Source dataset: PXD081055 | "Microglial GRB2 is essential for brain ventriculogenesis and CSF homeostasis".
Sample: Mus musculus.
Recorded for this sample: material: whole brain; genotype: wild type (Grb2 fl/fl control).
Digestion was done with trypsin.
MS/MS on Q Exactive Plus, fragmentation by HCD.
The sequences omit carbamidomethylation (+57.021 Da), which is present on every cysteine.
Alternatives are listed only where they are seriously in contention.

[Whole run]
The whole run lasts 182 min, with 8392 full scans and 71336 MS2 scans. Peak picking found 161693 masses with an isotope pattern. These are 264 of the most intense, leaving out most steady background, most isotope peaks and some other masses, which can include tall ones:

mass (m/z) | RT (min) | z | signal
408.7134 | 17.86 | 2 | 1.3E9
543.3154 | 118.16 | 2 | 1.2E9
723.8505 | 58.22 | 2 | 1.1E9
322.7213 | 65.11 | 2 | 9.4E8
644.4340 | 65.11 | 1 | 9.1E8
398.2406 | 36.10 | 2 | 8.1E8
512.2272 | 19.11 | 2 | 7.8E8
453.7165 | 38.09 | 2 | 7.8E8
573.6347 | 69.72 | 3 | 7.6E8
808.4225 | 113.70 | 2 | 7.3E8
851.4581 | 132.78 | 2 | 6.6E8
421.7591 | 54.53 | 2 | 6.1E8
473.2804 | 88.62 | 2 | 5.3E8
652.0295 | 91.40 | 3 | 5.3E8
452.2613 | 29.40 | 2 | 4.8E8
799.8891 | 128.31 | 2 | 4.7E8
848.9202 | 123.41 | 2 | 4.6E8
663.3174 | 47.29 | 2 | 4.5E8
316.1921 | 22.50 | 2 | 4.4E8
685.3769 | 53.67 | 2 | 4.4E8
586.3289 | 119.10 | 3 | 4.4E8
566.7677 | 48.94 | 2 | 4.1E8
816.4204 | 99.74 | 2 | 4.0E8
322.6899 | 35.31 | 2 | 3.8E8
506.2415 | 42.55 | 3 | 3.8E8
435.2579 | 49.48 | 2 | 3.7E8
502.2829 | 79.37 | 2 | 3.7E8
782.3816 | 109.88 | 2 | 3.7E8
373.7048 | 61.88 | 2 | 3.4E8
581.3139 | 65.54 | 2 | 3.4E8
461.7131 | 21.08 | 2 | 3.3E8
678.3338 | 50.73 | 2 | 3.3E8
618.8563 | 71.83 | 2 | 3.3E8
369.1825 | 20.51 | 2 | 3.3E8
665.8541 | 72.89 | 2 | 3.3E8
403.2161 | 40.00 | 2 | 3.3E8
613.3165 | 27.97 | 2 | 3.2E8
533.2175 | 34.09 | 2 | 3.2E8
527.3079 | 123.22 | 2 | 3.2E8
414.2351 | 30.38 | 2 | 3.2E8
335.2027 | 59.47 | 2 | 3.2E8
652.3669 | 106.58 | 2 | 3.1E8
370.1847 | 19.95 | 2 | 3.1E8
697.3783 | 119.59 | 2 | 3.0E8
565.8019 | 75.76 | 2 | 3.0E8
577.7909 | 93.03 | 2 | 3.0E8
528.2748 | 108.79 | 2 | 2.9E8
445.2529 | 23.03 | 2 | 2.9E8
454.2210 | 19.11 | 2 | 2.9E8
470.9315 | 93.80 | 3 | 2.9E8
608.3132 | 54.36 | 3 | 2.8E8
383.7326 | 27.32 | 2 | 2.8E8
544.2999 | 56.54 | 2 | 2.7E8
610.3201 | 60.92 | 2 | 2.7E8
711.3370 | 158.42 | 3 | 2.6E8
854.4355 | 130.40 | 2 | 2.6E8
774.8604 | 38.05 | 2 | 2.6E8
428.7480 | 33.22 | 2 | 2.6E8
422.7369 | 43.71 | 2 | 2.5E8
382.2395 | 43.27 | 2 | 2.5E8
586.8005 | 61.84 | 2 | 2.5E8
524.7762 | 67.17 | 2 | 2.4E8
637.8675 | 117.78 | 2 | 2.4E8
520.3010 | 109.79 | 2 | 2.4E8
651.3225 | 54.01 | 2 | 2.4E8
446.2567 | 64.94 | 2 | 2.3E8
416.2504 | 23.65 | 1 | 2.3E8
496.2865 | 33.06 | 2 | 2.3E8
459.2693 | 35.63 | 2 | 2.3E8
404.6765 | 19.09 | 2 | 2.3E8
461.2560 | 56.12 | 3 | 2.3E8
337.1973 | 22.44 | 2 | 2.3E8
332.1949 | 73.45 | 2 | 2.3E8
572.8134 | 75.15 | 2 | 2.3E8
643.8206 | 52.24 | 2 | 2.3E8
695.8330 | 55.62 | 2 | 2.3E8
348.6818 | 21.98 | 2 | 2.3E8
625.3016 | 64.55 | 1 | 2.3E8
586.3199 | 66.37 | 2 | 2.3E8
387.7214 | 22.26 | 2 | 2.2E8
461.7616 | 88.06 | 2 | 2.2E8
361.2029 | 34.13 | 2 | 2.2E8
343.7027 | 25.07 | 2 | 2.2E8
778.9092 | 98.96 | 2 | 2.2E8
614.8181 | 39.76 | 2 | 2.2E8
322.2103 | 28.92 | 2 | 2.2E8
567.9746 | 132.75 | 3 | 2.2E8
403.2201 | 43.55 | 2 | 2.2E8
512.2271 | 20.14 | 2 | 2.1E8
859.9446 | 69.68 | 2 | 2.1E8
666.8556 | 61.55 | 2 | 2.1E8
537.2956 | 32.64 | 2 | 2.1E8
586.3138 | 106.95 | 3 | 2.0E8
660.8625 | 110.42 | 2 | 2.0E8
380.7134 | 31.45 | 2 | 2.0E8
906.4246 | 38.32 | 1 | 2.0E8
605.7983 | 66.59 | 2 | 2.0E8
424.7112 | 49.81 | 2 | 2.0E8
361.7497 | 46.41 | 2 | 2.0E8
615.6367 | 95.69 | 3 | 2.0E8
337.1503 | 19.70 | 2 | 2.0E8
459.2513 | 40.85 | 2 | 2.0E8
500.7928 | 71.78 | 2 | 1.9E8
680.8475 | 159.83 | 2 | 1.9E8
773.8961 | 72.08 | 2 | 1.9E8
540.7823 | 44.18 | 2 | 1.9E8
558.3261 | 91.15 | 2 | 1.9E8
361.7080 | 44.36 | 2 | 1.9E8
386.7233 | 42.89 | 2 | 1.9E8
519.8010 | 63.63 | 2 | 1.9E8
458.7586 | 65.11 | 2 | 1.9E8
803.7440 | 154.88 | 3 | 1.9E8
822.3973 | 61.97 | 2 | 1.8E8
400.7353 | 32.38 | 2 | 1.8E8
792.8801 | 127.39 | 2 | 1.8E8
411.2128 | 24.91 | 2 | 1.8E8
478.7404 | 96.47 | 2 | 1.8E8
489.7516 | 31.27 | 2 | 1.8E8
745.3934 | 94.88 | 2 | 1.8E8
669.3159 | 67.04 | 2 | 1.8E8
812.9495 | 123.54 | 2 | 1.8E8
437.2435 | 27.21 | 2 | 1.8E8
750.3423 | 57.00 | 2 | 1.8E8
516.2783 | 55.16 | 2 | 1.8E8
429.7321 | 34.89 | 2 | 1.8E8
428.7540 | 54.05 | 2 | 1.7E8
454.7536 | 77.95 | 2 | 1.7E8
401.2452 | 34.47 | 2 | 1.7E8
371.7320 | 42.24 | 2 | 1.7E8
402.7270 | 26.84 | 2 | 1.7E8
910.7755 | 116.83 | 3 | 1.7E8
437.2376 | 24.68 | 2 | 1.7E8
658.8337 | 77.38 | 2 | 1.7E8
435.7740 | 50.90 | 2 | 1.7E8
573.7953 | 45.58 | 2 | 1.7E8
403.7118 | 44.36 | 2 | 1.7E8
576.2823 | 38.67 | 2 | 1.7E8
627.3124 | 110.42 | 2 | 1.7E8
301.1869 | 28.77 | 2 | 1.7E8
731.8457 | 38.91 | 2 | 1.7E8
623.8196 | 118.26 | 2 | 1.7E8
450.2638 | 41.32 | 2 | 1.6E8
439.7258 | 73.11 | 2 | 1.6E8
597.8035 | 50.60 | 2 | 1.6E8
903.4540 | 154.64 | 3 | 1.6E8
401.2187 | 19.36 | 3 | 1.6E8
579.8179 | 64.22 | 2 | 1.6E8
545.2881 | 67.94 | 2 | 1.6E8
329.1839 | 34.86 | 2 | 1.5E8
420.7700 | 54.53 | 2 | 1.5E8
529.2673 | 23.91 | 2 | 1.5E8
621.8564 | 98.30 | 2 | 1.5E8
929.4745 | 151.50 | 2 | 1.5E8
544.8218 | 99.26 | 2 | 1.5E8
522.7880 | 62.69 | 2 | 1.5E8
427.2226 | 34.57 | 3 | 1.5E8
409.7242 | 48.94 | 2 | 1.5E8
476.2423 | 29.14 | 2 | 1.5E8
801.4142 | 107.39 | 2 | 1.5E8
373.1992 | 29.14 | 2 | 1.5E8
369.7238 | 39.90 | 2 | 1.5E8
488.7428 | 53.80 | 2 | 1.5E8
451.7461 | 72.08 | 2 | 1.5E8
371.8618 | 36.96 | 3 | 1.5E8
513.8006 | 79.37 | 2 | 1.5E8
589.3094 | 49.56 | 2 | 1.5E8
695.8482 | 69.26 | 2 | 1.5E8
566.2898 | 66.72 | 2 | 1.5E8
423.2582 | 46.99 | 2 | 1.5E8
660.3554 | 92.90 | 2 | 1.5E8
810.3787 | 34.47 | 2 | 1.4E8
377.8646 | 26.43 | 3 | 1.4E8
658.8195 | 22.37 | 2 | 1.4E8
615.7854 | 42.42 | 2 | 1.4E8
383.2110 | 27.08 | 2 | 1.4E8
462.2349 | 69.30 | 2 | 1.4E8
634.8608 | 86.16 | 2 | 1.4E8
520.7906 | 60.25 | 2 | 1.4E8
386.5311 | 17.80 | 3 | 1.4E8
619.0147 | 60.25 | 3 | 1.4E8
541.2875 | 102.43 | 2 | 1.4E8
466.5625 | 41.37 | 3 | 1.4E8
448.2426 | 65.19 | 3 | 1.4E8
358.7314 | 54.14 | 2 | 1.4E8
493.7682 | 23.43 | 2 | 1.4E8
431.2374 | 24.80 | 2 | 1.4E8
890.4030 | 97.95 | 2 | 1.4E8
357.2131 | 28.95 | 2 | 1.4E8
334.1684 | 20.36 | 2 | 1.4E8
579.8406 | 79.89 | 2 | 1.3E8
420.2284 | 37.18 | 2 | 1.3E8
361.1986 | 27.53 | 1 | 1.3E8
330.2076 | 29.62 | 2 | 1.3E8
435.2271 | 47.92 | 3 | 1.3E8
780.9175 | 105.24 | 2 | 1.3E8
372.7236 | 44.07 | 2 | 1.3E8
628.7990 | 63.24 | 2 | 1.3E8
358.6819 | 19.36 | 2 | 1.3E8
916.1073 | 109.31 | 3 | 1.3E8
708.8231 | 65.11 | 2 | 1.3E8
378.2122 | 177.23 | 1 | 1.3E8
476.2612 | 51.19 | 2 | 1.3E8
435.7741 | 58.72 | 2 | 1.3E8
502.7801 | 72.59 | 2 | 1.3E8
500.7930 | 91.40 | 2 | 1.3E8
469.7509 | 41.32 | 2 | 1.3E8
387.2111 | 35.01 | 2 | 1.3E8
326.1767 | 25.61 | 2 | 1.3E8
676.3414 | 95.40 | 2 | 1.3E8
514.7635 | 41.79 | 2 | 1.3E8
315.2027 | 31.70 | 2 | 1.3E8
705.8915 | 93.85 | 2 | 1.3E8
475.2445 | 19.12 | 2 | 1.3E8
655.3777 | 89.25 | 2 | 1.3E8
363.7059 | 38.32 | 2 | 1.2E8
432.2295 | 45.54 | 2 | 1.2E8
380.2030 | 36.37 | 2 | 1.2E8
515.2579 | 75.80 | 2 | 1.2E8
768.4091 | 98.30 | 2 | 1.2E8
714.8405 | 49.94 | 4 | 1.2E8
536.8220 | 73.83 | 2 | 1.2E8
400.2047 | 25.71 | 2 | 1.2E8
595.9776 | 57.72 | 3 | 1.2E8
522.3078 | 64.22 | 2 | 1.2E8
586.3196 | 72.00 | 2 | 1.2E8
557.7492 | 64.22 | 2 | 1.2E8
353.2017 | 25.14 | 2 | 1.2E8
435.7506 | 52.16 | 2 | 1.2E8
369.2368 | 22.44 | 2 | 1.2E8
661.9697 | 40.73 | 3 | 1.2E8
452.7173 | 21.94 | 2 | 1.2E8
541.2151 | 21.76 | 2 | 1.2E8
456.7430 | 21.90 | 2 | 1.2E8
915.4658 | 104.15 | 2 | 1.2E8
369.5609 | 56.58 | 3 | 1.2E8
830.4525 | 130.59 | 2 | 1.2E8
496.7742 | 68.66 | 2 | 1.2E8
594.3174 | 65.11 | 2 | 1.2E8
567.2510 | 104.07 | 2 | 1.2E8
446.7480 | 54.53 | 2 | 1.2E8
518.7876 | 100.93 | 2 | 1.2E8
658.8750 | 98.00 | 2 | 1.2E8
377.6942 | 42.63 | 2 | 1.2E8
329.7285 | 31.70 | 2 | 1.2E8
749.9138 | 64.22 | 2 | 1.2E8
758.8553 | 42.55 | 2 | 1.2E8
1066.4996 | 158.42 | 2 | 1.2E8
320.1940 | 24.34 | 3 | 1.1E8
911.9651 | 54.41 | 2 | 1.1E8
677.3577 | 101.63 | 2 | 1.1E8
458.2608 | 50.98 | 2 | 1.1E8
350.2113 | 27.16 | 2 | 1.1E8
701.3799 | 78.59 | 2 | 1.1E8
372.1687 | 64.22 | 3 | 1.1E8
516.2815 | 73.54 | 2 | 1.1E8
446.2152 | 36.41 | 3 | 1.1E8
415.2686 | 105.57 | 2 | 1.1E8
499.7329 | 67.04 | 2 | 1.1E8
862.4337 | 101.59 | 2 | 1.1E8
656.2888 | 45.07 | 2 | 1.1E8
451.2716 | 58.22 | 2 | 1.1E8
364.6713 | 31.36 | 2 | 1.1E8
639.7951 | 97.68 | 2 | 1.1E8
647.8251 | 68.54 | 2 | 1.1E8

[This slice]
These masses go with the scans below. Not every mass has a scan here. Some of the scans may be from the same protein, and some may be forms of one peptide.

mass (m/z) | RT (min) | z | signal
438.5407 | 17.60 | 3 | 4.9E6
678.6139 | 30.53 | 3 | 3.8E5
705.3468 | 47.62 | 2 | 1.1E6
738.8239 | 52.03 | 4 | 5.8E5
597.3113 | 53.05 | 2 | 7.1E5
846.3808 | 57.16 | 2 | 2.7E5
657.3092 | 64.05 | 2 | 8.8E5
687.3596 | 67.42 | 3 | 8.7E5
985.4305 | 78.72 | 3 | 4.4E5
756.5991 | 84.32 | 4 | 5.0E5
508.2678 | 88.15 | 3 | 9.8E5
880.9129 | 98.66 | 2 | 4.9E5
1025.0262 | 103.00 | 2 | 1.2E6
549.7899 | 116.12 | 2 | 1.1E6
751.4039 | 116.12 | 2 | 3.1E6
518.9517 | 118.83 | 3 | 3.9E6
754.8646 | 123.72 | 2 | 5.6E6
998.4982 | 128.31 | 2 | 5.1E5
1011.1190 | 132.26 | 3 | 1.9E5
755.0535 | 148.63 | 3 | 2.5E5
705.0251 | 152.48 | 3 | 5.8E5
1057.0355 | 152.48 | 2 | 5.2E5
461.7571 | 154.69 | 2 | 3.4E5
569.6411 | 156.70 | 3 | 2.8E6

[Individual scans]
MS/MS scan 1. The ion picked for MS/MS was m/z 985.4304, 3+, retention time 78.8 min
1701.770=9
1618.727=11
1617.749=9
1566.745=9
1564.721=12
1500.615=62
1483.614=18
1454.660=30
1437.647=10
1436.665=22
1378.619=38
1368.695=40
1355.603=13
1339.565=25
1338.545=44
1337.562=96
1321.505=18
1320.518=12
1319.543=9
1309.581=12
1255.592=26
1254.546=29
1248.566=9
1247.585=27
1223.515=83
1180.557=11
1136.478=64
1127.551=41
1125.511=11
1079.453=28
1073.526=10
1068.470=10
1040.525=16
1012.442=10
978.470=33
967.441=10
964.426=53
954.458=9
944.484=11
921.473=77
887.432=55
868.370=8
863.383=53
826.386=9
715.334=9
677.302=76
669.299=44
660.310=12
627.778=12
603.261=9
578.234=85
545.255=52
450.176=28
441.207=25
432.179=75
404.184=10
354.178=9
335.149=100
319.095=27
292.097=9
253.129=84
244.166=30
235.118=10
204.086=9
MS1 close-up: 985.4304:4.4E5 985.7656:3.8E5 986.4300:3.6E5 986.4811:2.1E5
Peptide candidates:
* LSSQCLHQNGETVYNSGDTWVQDCR (confidence 99%)
From: Protein kinase C-binding protein NELL2 (Nell2, Q61220)
Annotated peaks: 335.15 = y2, 450.18 = y3, 578.23 = y4, 677.30 = y5, 863.38 = y6, 964.43 = y7, 1079.45 = y8, 1136.48 = y9, 1223.52 = y10, 1337.56 = y11, 1500.62 = y12, 826.39 = b7, 954.46 = b8, 1125.51 = b10, 1254.55 = b11, 627.78 = b11++, 1355.60 = b12, 1454.66 = b13, 1617.75 = b14, 603.26 = y10-H2O++, 1319.54 = y11-H2O, 1320.52 = y11-NH3, 669.30 = b12-H2O++, 1436.67 = b13-H2O, 1437.65 = b13-NH3

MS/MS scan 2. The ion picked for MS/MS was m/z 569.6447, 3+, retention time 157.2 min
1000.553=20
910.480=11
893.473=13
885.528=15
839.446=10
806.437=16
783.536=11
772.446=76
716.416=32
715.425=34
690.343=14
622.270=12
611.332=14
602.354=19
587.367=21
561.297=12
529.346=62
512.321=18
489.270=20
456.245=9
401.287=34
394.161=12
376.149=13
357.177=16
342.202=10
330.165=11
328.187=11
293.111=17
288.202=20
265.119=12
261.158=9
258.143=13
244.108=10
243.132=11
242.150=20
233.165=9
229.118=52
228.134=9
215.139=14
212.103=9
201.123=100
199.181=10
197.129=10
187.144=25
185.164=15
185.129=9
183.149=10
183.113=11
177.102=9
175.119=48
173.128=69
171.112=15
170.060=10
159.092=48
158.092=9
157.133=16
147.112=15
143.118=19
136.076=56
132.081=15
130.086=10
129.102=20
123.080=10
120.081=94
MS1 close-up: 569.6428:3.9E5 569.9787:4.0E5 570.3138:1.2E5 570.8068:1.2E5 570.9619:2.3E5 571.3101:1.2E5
Peptide candidates:
* TVYETLDIGWQLLR (confidence 99%)
From: V-type proton ATPase subunit B, brain isoform (Atp6v1b2, P62814)
Annotated peaks: 175.12 = y1, 288.20 = y2, 401.29 = y3, 529.35 = y4, 715.43 = y5, 772.45 = y6, 885.53 = y7, 1000.55 = y8, 201.12 = b2, 158.09 = y1-NH3, 512.32 = y4-NH3, 183.11 = b2-H2O, 173.13 = a2, 143.12 = int(IG-CO), 171.11 = int(IG), 187.14 = int(TL-CO), 197.13 = int(TL-H2O), 215.14 = int(TL), 229.12 = int(LD), 242.15 = int(QL), 244.11 = int(GW), 265.12 = int(YE-CO), 293.11 = int(YE), 330.17 = int(TLD), 342.20 = int(LDI), 376.15 = int(YET-H2O), 394.16 = int(YET), 136.08 = immonium Y, 159.09 = immonium W

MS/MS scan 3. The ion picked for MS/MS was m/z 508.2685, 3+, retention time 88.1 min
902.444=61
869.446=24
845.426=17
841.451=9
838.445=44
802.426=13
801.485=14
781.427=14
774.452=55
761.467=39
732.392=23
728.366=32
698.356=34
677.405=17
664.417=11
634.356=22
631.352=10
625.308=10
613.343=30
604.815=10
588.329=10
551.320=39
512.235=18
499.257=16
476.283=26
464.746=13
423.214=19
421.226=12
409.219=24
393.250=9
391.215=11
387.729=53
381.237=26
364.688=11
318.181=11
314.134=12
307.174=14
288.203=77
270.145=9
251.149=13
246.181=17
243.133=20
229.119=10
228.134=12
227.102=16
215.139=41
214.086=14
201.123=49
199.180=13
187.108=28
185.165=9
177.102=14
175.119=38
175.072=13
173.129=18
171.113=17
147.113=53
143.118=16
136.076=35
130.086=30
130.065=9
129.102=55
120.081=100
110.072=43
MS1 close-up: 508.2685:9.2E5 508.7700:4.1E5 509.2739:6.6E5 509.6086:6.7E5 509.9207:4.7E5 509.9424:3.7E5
Peptide candidates:
* GGLSPEIHTLDDIR (confidence 85%)
* other (confidence 15%)
From: Serine/threonine-protein phosphatase 2B catalytic subunit beta isoform (Ppp3cb, P48453)
Annotated peaks: 175.12 = y1, 288.20 = y2, 732.39 = y6, 869.45 = y7, 604.82 = y10++, 228.13 = b3, 110.07 = immonium H

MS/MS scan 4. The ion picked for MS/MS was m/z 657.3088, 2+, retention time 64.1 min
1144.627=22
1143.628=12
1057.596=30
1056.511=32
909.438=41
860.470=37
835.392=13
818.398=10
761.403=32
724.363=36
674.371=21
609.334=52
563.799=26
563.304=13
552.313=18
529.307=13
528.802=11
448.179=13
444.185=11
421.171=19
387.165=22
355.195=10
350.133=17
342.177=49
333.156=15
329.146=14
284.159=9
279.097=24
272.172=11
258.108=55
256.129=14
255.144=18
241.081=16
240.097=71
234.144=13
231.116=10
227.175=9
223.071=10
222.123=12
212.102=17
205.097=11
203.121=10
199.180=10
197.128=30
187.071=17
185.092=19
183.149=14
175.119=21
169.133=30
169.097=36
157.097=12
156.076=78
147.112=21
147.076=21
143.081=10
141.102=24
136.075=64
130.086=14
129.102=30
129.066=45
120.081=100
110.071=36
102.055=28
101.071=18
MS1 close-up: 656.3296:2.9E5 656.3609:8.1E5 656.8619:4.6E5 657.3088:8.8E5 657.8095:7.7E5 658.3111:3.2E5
Peptide candidates:
* EQFGQDGPISVH (confidence 99%)
From: Receptor-type tyrosine-protein phosphatase S (Ptprs, B0V2N1) (or a close relative)
Annotated peaks: 156.08 = y1, 255.14 = y2, 342.18 = y3, 552.31 = y5, 609.33 = y6, 724.36 = y7, 909.44 = y9, 1056.51 = y10, 258.11 = b2, 835.39 = y8-NH3, 240.10 = b2-H2O, 241.08 = b2-NH3, 387.17 = b3-H2O, 444.19 = b4-H2O, 102.06 = a1, 205.10 = int(FG), 333.16 = int(QFG), 355.20 = int(GPIS), 448.18 = int(FGQD), 101.07 = immonium Q, 110.07 = immonium H, 120.08 = immonium F

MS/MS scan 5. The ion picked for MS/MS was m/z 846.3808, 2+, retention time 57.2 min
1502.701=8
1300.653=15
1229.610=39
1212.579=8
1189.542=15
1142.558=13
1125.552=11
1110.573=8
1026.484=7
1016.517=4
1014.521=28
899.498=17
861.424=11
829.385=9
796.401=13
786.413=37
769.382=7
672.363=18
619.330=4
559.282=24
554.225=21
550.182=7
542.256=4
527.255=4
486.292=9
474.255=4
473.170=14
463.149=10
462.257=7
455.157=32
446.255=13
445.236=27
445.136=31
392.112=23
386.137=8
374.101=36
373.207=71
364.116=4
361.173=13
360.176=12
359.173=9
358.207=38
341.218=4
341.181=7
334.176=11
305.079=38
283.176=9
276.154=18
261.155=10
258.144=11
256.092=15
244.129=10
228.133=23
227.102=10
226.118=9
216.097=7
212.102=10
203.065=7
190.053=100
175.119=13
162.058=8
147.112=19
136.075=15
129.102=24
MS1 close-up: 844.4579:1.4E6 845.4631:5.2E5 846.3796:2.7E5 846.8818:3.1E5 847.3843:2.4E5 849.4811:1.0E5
Peptide candidates:
* [+42.0106]-M[+15.9949]DSASQDINLNSPNK (confidence 99%)
From: Tumor protein D54 (Tpd52l2, Q9CYZ2)
Annotated peaks: 147.11 = y1, 261.16 = y2, 358.21 = y3, 445.24 = y4, 559.28 = y5, 672.36 = y6, 786.41 = y7, 899.50 = y8, 1014.52 = y9, 1229.61 = y11, 1300.65 = y12, 1502.70 = y14, 190.05 = b1, 305.08 = b2, 392.11 = b3, 463.15 = b4, 550.18 = b5, 129.10 = y1-H2O, 244.13 = y2-NH3, 341.18 = y3-NH3, 542.26 = y5-NH3, 769.38 = y7-NH3, 1125.55 = y10-NH3, 1212.58 = y11-NH3, 374.10 = b3-H2O, 445.14 = b4-H2O, 162.06 = a1, 364.12 = a3, 203.07 = int(DS), 212.10 = int(PN), 216.10 = int(SQ), 228.13 = int(IN), 341.22 = int(INL)

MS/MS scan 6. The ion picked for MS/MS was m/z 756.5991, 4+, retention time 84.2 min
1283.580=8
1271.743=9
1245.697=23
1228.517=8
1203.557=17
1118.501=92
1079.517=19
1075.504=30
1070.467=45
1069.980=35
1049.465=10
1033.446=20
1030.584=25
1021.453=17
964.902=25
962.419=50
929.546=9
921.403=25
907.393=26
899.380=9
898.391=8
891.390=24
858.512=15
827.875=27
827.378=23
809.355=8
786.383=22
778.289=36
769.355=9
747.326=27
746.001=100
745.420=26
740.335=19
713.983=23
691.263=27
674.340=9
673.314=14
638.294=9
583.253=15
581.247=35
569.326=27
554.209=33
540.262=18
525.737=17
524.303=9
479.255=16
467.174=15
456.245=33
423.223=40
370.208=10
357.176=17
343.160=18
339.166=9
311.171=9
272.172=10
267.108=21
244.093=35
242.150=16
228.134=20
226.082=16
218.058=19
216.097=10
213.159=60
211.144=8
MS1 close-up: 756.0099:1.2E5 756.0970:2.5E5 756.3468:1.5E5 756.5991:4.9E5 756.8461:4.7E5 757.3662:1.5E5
Peptide candidates:
* LVENIGCPPLDCPESHQIALSHSCCK picked at isotope +2 (confidence 99%)
From: Protein kinase C-binding protein NELL2 (Nell2, Q61220)
Annotated peaks: 467.17 = y3, 554.21 = y4, 691.26 = y5, 778.29 = y6, 891.39 = y7, 962.42 = y8, 1075.50 = y9, 1203.56 = y10, 827.38 = y14++, 907.39 = y15++, 964.90 = y16++, 1021.45 = y17++, 1069.98 = y18++, 1118.50 = y19++, 746.00 = y19+++, 1283.58 = y22++, 213.16 = b2, 456.25 = b4, 569.33 = b5, 786.38 = b7, 898.39 = y15-H2O++, 769.36 = b7-NH3, 211.14 = int(PL), 216.10 = int(EN-CO), 218.06 = int(GC), 226.08 = int(EN-H2O), 228.13 = int(NI), 242.15 = int(QI), 244.09 = int(EN), 339.17 = int(ENI-H2O), 343.16 = int(VEN), 357.18 = int(ENI), 423.22 = int(PPLD), 583.25 = int(PPLDC), 827.88 = y14++ 13C

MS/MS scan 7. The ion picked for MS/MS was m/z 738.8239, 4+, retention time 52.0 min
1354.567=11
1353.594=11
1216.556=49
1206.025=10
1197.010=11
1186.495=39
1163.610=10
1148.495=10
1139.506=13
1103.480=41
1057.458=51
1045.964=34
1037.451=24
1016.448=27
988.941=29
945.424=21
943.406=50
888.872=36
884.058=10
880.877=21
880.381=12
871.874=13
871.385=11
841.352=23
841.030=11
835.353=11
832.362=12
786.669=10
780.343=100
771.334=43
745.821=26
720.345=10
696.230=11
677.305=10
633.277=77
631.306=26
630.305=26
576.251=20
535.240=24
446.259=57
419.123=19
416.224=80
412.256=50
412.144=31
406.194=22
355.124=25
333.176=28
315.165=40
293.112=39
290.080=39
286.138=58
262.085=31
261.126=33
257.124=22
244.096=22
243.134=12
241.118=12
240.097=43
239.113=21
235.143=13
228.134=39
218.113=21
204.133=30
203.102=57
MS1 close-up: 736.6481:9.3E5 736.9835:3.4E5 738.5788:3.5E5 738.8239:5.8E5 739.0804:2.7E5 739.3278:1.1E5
Peptide candidates:
* DAVQ[+0.9840]QDGFNSLNTAHTTENHGTGNHSAQ (confidence 25%)
* DAVQQDGFN[+0.9840]SLNTAHTTENHGTGNHSAQ (confidence 25%)
* DAVQQ[+0.9840]DGFNSLNTAHTTENHGTGNHSAQ (confidence 20%)
* DAVQQDGFNSLNTAHTTENHGTGNHSAQ picked at isotope +1 (confidence 10%)
* other (confidence 20%)
From: Serine/threonine-protein phosphatase 2B catalytic subunit beta isoform (Ppp3cb, P48453), if the peptide is right
Annotated peaks (top candidate): 218.11 = y2, 771.33 = y8, 745.82 = y14++, 945.42 = y18++, 988.94 = y19++, 1045.96 = y20++, 286.14 = b3, 1037.45 = y20-NH3++, 1139.51 = y22-NH3++, 1197.01 = y23-NH3++, 315.17 = int(NSL)

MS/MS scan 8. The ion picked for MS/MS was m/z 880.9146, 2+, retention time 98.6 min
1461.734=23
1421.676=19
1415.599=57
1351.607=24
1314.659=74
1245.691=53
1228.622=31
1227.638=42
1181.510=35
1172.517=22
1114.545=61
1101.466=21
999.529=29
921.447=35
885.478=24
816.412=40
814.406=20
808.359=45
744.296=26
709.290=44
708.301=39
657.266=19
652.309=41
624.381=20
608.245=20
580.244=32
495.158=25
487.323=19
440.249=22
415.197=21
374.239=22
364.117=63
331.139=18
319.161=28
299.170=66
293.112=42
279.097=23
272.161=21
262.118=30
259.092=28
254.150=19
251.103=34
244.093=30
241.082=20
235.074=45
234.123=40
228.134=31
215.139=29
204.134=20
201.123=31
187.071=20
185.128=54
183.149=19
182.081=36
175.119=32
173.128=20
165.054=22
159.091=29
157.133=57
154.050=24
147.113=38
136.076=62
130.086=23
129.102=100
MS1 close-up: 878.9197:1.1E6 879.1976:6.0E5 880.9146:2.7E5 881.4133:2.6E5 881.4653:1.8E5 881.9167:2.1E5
Peptide candidates:
* SM[+15.9949]EMLVEHQAQDILT (confidence 90%)
From: 26S proteasome non-ATPase regulatory subunit 13 (Psmd13, Q9WVJ2)
Annotated peaks: 235.07 = b2, 364.12 = b3, 495.16 = b4, 608.25 = b5, 1101.47 = b9, 1172.52 = b10, 1415.60 = b12, 708.30 = b12++, 215.14 = y2-H2O, 580.24 = a5

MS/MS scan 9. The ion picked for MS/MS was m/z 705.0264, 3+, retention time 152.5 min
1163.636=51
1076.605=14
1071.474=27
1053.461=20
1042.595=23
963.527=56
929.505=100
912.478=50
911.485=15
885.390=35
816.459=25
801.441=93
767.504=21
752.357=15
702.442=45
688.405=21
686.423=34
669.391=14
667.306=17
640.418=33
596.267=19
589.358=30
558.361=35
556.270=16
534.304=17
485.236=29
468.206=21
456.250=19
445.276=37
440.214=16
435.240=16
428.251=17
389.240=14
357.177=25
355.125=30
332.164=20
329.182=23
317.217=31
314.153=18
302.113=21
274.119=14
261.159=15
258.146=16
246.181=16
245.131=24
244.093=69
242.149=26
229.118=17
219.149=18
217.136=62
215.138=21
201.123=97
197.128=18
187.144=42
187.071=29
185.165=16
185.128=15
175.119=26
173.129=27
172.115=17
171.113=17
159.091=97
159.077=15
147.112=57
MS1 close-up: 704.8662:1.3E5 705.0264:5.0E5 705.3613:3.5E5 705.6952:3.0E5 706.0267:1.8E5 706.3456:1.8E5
Peptide candidates:
* GEGLQEGVDWLQDQIQAVK (confidence 99%)
From: ADP-ribosylation factor-like protein 6 (Arl6, O88848)
Annotated peaks: 147.11 = y1, 246.18 = y2, 317.22 = y3, 445.28 = y4, 558.36 = y5, 686.42 = y6, 801.44 = y7, 929.51 = y8, 1042.60 = y9, 187.07 = b2, 244.09 = b3, 357.18 = b4, 485.24 = b5, 885.39 = b9, 1071.47 = b10, 428.25 = y4-NH3, 669.39 = y6-NH3, 912.48 = y8-NH3, 456.25 = y8-H2O++, 468.21 = b5-NH3, 596.27 = b6-H2O, 752.36 = b8-H2O, 1053.46 = b10-H2O, 159.08 = a2, 329.18 = a4, 171.11 = int(GL), 242.15 = int(LQ), 274.12 = int(DW-CO), 302.11 = int(DW), 159.09 = immonium W

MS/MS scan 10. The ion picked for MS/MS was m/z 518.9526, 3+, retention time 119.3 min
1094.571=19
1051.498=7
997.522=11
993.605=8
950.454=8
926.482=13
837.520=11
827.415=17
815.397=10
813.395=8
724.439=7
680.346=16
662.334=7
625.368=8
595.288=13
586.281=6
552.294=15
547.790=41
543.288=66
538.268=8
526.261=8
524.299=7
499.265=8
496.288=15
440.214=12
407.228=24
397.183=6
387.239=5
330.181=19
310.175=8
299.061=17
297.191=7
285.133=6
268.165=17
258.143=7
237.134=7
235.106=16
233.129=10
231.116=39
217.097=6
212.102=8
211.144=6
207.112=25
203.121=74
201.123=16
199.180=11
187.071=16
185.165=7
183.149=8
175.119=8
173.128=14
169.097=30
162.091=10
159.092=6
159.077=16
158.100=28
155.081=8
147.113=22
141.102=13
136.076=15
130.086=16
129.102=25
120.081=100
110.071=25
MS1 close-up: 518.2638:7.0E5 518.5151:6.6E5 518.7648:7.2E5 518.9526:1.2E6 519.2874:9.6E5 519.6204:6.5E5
Peptide candidates:
* FSILPAVFHPGNQK (confidence 99%)
From: Receptor-type tyrosine-protein phosphatase S (Ptprs, B0V2N1)
Annotated peaks: 147.11 = y1, 543.29 = y5, 680.35 = y6, 827.42 = y7, 926.48 = y8, 997.52 = y9, 499.27 = y9++, 1094.57 = y10, 547.79 = y10++, 235.11 = b2, 129.10 = y1-H2O, 130.09 = y1-NH3, 258.14 = y2-NH3, 526.26 = y5-NH3, 217.10 = b2-H2O, 330.18 = b3-H2O, 207.11 = a2, 141.10 = int(PA-CO), 155.08 = int(PG), 169.10 = int(PA), 173.13 = int(SI-CO), 183.15 = int(LP-CO), 201.12 = int(SI), 211.14 = int(LP), 268.17 = int(PAV), 285.13 = int(FH), 397.18 = int(PGNQ), 552.29 = int(PAVFH), 110.07 = immonium H, 120.08 = immonium F
Likely co-fragmented peptide: MVIPGGIDVHTHFQMPYK/4 at m/z 518.26, with 231.12 = b2, 310.18 = y2, 407.23 = y3, 538.27 = y4, 813.40 = y6, 950.45 = y7, 1051.50 = y8

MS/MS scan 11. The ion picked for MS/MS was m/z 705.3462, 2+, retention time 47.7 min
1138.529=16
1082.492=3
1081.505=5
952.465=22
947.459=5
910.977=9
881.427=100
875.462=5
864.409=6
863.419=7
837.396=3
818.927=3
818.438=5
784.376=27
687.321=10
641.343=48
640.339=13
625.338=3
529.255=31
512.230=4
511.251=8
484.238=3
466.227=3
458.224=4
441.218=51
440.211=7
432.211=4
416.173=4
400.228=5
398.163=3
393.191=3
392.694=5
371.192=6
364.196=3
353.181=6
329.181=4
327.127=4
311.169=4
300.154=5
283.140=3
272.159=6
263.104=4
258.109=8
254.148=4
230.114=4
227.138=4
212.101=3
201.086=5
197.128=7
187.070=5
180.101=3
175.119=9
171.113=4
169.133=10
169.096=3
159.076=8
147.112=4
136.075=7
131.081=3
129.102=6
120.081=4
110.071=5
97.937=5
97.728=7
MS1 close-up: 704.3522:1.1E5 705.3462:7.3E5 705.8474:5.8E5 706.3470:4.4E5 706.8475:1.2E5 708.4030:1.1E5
Peptide candidates:
* SALGEAPPGTPPCR (confidence 99%)
From: Zinc finger protein 428 (Znf428, Q8C1M2)
Annotated peaks: 175.12 = y1, 687.32 = y6, 784.38 = y7, 392.69 = y7++, 441.22 = y8++, 952.47 = y9, 1081.51 = y10, 1138.53 = y11, 159.08 = b2, 272.16 = b3, 329.18 = b4, 458.22 = b5, 529.26 = b6, 881.43 = b10, 512.23 = y4-NH3, 864.41 = y8-NH3, 254.15 = b3-H2O, 311.17 = b4-H2O, 440.21 = b5-H2O, 511.25 = b6-H2O, 863.42 = b10-H2O, 131.08 = a2, 169.10 = int(AP), 171.11 = int(LG), 187.07 = int(GE), 201.09 = int(EA), 258.11 = int(GEA), 300.15 = int(LGE), 353.18 = int(PPGT), 371.19 = int(ALGE)

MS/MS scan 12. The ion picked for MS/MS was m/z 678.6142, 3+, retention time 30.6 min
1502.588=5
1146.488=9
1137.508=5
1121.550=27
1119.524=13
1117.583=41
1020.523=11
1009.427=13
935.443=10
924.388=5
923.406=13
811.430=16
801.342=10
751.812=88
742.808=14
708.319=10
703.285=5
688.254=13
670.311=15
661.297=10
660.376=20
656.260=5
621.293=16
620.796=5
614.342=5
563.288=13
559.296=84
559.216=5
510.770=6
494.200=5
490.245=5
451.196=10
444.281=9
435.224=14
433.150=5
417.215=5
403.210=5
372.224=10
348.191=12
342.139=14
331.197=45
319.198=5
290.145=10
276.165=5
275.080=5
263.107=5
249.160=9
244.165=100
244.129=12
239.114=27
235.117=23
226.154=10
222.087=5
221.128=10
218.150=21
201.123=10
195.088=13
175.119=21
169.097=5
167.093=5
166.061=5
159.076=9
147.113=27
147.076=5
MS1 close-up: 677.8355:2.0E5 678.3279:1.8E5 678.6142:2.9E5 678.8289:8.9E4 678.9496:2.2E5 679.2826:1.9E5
Peptide candidates:
* ASNCVPGDSHSNDLECSGK (confidence 90%)
From: Delta and Notch-like epidermal growth factor-related receptor (Dner, Q8JZM4)
Annotated peaks: 147.11 = y1, 451.20 = y4, 1009.43 = y9, 1146.49 = y10, 703.29 = y13++, 751.81 = y14++, 801.34 = y15++, 159.08 = b2, 433.15 = b4, 742.81 = y14-H2O++, 494.20 = int(PGDSH)

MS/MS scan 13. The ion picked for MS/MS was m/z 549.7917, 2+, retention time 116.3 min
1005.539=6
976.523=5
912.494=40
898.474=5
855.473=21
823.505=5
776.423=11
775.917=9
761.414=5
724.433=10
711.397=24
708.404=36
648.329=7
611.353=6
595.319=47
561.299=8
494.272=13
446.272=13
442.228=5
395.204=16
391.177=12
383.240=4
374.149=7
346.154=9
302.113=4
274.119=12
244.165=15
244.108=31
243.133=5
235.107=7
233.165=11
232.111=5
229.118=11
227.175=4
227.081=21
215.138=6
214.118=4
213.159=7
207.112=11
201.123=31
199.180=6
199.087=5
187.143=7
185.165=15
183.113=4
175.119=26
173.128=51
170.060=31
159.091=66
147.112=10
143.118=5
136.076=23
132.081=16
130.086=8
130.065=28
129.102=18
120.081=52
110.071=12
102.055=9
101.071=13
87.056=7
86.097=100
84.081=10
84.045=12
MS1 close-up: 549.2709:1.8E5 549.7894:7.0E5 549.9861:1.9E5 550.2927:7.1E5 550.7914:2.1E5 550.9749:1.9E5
Peptide candidates:
* WGFITVGYR (confidence 99%)
From: BTB/POZ domain-containing protein KCTD16 (Kctd16, Q5DTY9)
Annotated peaks: 175.12 = y1, 395.20 = y3, 494.27 = y4, 595.32 = y5, 708.40 = y6, 855.47 = y7, 912.49 = y8, 244.11 = b2, 391.18 = b3, 173.13 = int(TV-CO), 183.11 = int(TV-H2O), 187.14 = int(IT-CO), 201.12 = int(TV), 215.14 = int(IT), 86.10 = immonium L/I, 120.08 = immonium F, 136.08 = immonium Y, 159.09 = immonium W
Likely co-fragmented peptide: VEFLRPSFIDGTIR/3 at m/z 550.64, with 229.12 = b2, 446.27 = y4, 561.30 = y5, 976.52 = b8, 1005.54 = y9

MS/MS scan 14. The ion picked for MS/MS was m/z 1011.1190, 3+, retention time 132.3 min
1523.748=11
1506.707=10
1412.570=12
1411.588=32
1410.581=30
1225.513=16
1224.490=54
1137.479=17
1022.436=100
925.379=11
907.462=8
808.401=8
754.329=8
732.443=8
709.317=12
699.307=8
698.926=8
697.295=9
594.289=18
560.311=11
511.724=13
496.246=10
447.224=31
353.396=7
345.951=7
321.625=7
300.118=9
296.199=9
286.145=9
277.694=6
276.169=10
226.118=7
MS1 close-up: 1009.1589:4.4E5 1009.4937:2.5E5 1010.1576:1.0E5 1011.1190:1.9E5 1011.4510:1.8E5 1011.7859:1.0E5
Peptide candidates:
* FKEPPAFGPM[+15.9949]CDLLWSDPSEDFGNEK picked at isotope +2 (confidence 90%)
From: Serine/threonine-protein phosphatase 2B catalytic subunit beta isoform (Ppp3cb, P48453)
Annotated peaks: 447.22 = y4, 594.29 = y5, 709.32 = y6, 925.38 = y8, 1022.44 = y9, 511.72 = y9++, 1137.48 = y10, 1224.49 = y11, 1410.58 = y12, 276.17 = b2, 697.30 = b12++, 300.12 = int(SDP), 1411.59 = y12 13C

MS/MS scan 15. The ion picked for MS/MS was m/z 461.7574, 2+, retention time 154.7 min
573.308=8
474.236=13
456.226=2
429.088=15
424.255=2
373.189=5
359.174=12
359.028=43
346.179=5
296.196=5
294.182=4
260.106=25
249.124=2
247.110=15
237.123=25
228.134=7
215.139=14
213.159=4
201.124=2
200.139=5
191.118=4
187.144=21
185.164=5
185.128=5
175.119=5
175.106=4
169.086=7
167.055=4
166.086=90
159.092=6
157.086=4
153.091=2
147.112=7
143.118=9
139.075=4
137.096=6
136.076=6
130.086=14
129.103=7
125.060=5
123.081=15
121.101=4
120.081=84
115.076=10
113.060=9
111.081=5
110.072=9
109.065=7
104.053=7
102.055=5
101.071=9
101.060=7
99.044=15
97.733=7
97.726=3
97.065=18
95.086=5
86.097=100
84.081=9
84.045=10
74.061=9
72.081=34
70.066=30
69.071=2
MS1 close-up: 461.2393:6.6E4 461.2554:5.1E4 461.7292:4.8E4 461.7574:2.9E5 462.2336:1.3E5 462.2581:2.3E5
Peptide candidates:
* TLMQVLAF (confidence 98%)
From: NIF3-like protein 1 (Nif3l1, Q9EQ80)
Annotated peaks: 166.09 = y1, 237.12 = y2, 215.14 = b2, 346.18 = b3, 474.24 = b4, 573.31 = b5, 456.23 = b4-H2O, 74.06 = a1, 187.14 = a2, 185.13 = int(LA), 185.16 = int(VL-CO), 200.14 = int(QV-CO), 213.16 = int(VL), 228.13 = int(QV), 260.11 = int(MQ), 359.17 = int(MQV), 373.19 = int(LMQ), 72.08 = immonium V, 84.05 = immonium Q-NH3, 86.10 = immonium L/I, 101.07 = immonium Q, 104.05 = immonium M, 120.08 = immonium F

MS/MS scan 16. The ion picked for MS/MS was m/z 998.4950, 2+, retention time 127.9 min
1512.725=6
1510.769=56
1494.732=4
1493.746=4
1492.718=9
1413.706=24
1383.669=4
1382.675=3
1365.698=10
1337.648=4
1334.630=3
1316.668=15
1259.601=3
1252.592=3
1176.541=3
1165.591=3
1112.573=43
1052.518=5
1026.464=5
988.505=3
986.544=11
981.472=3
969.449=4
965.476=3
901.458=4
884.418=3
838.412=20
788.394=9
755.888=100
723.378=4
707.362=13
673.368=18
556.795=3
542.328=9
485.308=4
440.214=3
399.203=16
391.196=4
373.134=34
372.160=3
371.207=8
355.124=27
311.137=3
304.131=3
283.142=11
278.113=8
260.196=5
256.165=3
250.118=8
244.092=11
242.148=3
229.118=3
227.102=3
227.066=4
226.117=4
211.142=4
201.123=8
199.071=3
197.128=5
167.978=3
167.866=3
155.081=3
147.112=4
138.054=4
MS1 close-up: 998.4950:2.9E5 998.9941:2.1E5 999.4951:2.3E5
Peptide candidates:
* EDQLPPGFPNIDMGPQLK (confidence 99%)
From: Receptor-type tyrosine-protein phosphatase S (Ptprs, B0V2N1)
Annotated peaks: 147.11 = y1, 260.20 = y2, 485.31 = y4, 542.33 = y5, 673.37 = y6, 788.39 = y7, 1112.57 = y10, 556.80 = y10++, 1316.67 = y12, 1413.71 = y13, 707.36 = y13++, 1510.77 = y14, 755.89 = y14++, 373.13 = b3, 884.42 = b8, 981.47 = b9, 1493.75 = y14-NH3, 227.07 = b2-H2O, 355.12 = b3-H2O, 155.08 = int(PG), 201.12 = int(ID-CO), 211.14 = int(LP), 226.12 = int(PQ), 229.12 = int(ID), 242.15 = int(QL), 244.09 = int(DQ), 399.20 = int(PPGF), 440.21 = int(PNID)

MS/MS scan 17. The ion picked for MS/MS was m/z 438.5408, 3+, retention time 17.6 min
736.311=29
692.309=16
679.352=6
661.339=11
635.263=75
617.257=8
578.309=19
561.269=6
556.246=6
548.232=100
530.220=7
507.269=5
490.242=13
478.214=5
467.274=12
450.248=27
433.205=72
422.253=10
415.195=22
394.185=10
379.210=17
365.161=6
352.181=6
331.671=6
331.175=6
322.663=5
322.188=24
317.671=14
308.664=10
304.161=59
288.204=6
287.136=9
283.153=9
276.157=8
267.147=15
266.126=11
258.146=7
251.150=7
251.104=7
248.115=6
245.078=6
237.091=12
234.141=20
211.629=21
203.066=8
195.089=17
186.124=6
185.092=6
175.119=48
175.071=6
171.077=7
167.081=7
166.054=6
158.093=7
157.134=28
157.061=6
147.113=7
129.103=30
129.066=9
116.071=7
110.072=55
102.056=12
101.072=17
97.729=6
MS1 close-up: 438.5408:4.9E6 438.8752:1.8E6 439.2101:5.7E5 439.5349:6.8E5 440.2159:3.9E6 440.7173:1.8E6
Peptide candidates:
* ALHGAQTSDEER (confidence 99%)
From: SRA stem-loop-interacting RNA-binding protein, mitochondrial (Slirp, Q9D8T7)
Annotated peaks: 175.12 = y1, 304.16 = y2, 433.21 = y3, 548.23 = y4, 635.26 = y5, 736.31 = y6, 322.19 = b3, 379.21 = b4, 450.25 = b5, 578.31 = b6, 679.35 = b7, 158.09 = y1-NH3, 287.14 = y2-NH3, 415.20 = y3-H2O, 530.22 = y4-H2O, 617.26 = y5-H2O, 556.25 = y10-H2O++, 661.34 = b7-H2O, 331.18 = b7-H2O++, 331.67 = b7-NH3++, 157.13 = a2, 422.25 = a5, 129.07 = int(GA), 175.07 = int(SD-CO), 195.09 = int(HG), 203.07 = int(SD), 245.08 = int(DE), 251.15 = int(LH), 266.13 = int(HGA), 394.19 = int(HGAQ), 101.07 = immonium Q, 102.06 = immonium E, 110.07 = immonium H

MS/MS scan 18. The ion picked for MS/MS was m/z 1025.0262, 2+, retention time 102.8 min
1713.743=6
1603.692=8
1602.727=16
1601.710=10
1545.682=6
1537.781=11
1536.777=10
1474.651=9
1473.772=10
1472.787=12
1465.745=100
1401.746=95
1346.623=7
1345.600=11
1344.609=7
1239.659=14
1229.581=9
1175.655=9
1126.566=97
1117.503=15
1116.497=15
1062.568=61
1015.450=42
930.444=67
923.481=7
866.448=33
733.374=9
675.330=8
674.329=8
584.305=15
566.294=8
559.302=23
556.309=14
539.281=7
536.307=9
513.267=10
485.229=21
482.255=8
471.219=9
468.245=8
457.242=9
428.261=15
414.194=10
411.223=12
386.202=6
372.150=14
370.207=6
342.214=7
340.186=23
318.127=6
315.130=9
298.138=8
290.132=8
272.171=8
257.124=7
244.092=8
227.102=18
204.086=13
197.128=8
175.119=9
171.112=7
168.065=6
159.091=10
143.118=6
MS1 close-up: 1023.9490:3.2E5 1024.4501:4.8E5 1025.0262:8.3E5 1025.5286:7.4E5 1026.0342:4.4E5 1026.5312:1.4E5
Peptide candidates:
* GIVN[+0.9840]GAAPELPVPTGGPM[+15.9949]AGAR (confidence 85%)
* other (confidence 15%)
From: V-type proton ATPase subunit B, brain isoform (Atp6v1b2, P62814)
Annotated peaks: 175.12 = y1, 675.33 = y7, 930.44 = y10, 1126.57 = y12, 1239.66 = y13, 1465.75 = y15, 733.37 = y15++, 1536.78 = y16, 171.11 = b2, 513.27 = b6, 584.31 = b7, 923.48 = b10, 866.45 = y10-CH4SO, 1062.57 = y12-CH4SO, 1175.66 = y13-CH4SO, 1401.75 = y15-CH4SO, 1472.79 = y16-CH4SO, 566.29 = b7-H2O, 143.12 = a2, 556.31 = a7, 244.09 = int(N[+0.9840]GA), 298.14 = int(APE), 315.13 = int(N[+0.9840]GAA), 340.19 = int(PEL), 411.22 = int(APEL), 536.31 = int(PELPV), 1537.78 = y16 13C

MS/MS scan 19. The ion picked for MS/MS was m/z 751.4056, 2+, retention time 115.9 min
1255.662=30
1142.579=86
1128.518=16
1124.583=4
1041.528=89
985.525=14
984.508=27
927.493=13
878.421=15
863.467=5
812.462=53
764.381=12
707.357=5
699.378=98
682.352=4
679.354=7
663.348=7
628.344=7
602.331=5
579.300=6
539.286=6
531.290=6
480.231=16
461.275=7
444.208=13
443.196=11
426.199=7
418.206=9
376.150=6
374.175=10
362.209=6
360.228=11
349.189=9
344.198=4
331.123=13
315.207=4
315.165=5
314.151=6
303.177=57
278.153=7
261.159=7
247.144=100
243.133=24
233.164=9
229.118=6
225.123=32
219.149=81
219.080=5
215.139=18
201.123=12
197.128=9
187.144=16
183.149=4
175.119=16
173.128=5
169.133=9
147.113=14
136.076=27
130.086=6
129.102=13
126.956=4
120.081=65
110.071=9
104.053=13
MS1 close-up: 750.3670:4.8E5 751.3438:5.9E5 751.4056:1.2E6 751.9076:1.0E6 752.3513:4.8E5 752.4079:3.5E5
Peptide candidates:
* VFLTGGDLPALDGAR (confidence 99%)
From: Gamma-aminobutyric acid type B receptor subunit 1 (Gabbr1, Q9WV18)
Annotated peaks: 175.12 = y1, 303.18 = y3, 418.21 = y4, 531.29 = y5, 602.33 = y6, 699.38 = y7, 812.46 = y8, 927.49 = y9, 984.51 = y10, 1041.53 = y11, 1142.58 = y12, 1255.66 = y13, 247.14 = b2, 360.23 = b3, 461.28 = b4, 682.35 = y7-NH3, 219.15 = a2, 187.14 = int(LT-CO), 197.13 = int(LT-H2O), 201.12 = int(DL-CO), 215.14 = int(LT), 229.12 = int(DL), 233.16 = int(FL-CO), 261.16 = int(FL), 331.12 = int(TGGD), 344.20 = int(FLT-H2O), 362.21 = int(FLT), 120.08 = immonium F

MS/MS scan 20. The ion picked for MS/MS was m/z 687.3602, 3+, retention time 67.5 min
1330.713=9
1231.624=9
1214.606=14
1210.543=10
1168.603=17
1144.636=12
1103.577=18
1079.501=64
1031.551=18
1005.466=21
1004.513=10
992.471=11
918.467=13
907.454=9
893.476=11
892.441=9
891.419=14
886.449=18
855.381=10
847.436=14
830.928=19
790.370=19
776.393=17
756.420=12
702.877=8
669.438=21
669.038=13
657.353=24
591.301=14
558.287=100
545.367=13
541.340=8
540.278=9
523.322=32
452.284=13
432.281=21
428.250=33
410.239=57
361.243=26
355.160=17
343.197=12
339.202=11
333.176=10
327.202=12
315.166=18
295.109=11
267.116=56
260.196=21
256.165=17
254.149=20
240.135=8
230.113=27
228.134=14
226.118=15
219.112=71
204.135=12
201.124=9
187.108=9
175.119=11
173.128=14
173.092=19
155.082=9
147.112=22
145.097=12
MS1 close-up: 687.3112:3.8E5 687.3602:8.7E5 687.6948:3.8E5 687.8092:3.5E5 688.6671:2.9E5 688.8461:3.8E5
Peptide candidates:
* ATVQGAQHVFQHVVPQEGK (confidence 99%)
From: Bleomycin hydrolase (Blmh, Q8R016)
Annotated peaks: 147.11 = y1, 204.14 = y2, 333.18 = y3, 558.29 = y5, 657.35 = y6, 756.42 = y7, 893.48 = y8, 1168.60 = y10, 702.88 = y12++, 830.93 = y15++, 173.09 = b2, 187.11 = y2-NH3, 315.17 = y3-H2O, 540.28 = y5-H2O, 1004.51 = y9-NH3, 886.45 = y16-NH3++, 155.08 = b2-H2O, 254.15 = b3-H2O, 145.10 = a2, 355.16 = int(PQE)

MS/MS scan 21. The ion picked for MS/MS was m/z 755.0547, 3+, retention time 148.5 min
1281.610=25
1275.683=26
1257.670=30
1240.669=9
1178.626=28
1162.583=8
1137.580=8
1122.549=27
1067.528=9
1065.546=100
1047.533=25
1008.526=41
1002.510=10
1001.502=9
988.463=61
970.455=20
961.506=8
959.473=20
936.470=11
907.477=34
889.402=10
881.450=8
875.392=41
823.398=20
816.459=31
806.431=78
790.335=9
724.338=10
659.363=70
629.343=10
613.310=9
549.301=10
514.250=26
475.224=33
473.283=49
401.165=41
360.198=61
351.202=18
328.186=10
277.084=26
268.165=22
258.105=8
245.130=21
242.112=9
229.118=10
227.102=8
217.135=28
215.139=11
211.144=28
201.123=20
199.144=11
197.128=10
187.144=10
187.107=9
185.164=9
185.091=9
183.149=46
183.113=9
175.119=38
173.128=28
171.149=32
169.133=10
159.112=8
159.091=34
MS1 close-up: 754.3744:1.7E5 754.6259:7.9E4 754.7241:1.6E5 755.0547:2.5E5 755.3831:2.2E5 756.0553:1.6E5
Peptide candidates:
* VVEM[+15.9949]PSTDLPLGTTFWLGQR (confidence 99%)
From: Protein kinase C-binding protein NELL2 (Nell2, Q61220)
Annotated peaks: 175.12 = y1, 360.20 = y3, 473.28 = y4, 659.36 = y5, 806.43 = y6, 907.48 = y7, 1008.53 = y8, 1065.55 = y9, 1178.63 = y10, 1275.68 = y11, 199.14 = b2, 328.19 = b3, 475.22 = b4, 988.46 = b9, 1047.53 = y9-H2O, 1257.67 = y11-H2O, 629.34 = y11-H2O++, 959.47 = y17-H2O++, 970.46 = b9-H2O, 171.15 = a2, 183.15 = int(LP-CO), 185.09 = int(PS), 201.12 = int(VE-CO), 211.14 = int(LP), 229.12 = int(VE), 268.17 = int(PLG), 277.08 = int(EM[+15.9949]), 401.17 = int(PSTD), 514.25 = int(PSTDL), 159.09 = immonium W

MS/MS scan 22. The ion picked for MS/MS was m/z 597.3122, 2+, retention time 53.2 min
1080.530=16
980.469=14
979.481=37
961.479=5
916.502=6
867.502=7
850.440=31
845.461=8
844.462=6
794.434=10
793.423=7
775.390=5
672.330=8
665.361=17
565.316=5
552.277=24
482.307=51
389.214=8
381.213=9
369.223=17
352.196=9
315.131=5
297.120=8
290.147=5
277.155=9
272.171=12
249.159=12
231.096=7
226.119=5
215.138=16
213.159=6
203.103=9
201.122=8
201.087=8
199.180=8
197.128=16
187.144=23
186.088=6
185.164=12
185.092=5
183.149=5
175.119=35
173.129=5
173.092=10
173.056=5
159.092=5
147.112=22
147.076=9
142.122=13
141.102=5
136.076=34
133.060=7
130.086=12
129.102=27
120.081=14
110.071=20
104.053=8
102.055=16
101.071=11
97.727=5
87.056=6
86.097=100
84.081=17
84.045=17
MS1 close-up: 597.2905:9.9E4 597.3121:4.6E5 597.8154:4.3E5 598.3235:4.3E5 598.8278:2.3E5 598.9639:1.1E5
Peptide candidates:
* ITEGQIYVDR (confidence 99%)
From: V-type proton ATPase subunit B, brain isoform (Atp6v1b2, P62814) (or a close relative)
Annotated peaks: 175.12 = y1, 290.15 = y2, 389.21 = y3, 552.28 = y4, 665.36 = y5, 793.42 = y6, 850.44 = y7, 979.48 = y8, 1080.53 = y9, 215.14 = b2, 961.48 = y8-H2O, 197.13 = b2-H2O, 187.14 = a2, 186.09 = int(GQ), 203.10 = int(TE-CO), 231.10 = int(TE), 249.16 = int(IY-CO), 277.16 = int(IY), 297.12 = int(EGQ-H2O), 315.13 = int(EGQ), 84.05 = immonium E-H2O, 86.10 = immonium L/I, 101.07 = immonium Q, 102.06 = immonium E, 136.08 = immonium Y

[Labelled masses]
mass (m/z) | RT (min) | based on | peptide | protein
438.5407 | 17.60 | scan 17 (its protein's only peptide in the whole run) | ALHGAQTSDEER | Slirp (rests on one peptide)
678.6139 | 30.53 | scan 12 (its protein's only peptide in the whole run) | ASNCVPGDSHSNDLECSGK | Dner (rests on one peptide)
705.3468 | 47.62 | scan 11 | SALGEAPPGTPPCR | Znf428
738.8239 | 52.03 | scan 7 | DAVQ[+0.9840]QDGFNSLNTAHTTENHGTGNHSAQ (only a guess) | Ppp3cb, if the peptide is right
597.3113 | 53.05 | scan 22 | ITEGQIYVDR | Atp6v1b2 (or a close relative)
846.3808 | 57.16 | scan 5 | [+42.0106]-M[+15.9949]DSASQDINLNSPNK | Tpd52l2
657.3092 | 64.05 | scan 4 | EQFGQDGPISVH | Ptprs (or a close relative)
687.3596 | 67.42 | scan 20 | ATVQGAQHVFQHVVPQEGK | Blmh
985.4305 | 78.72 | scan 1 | LSSQCLHQNGETVYNSGDTWVQDCR | Nell2
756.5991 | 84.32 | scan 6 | LVENIGCPPLDCPESHQIALSHSCCK picked at isotope +2 | Nell2
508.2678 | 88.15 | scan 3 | GGLSPEIHTLDDIR | Ppp3cb
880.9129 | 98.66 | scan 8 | SM[+15.9949]EMLVEHQAQDILT | Psmd13
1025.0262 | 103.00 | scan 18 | GIVN[+0.9840]GAAPELPVPTGGPM[+15.9949]AGAR | Atp6v1b2
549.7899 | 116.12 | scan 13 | WGFITVGYR | Kctd16
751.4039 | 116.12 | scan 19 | VFLTGGDLPALDGAR | Gabbr1
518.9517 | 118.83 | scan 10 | FSILPAVFHPGNQK | Ptprs
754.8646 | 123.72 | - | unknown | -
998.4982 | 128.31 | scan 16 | EDQLPPGFPNIDMGPQLK | Ptprs
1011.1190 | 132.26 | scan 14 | FKEPPAFGPM[+15.9949]CDLLWSDPSEDFGNEK picked at isotope +2 | Ppp3cb
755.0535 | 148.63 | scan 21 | VVEM[+15.9949]PSTDLPLGTTFWLGQR | Nell2
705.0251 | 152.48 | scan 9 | GEGLQEGVDWLQDQIQAVK | Arl6
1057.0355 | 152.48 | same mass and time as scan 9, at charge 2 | GEGLQEGVDWLQDQIQAVK | Arl6
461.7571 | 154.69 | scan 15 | TLMQVLAF | Nif3l1
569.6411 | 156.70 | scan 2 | TVYETLDIGWQLLR | Atp6v1b2

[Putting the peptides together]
- Scans 1, 6 and 21: 3 peptides of Protein kinase C-binding protein NELL2 (Nell2, Q61220). These scans cover residues 178-197, 371-396 and 699-723 of its 819 residues.
- Scans 2, 18 and 22: 3 peptides of V-type proton ATPase subunit B, brain isoform (Atp6v1b2, P62814). These scans cover residues 8-29, 372-381 and 472-485 of its 511 residues. 1 of the peptides could also come from a close relative.
- Scans 3 and 14: 2 peptides of Serine/threonine-protein phosphatase 2B catalytic subunit beta isoform (Ppp3cb, P48453). These scans cover residues 209-222 and 227-252 of its 525 residues. Scan 7 may belong here too.
- Scans 4, 10 and 16: 3 peptides of Receptor-type tyrosine-protein phosphatase S (Ptprs, B0V2N1). These scans cover residues 127-144, 1188-1201 and 1827-1838 of its 1907 residues. 1 of the peptides could also come from a close relative.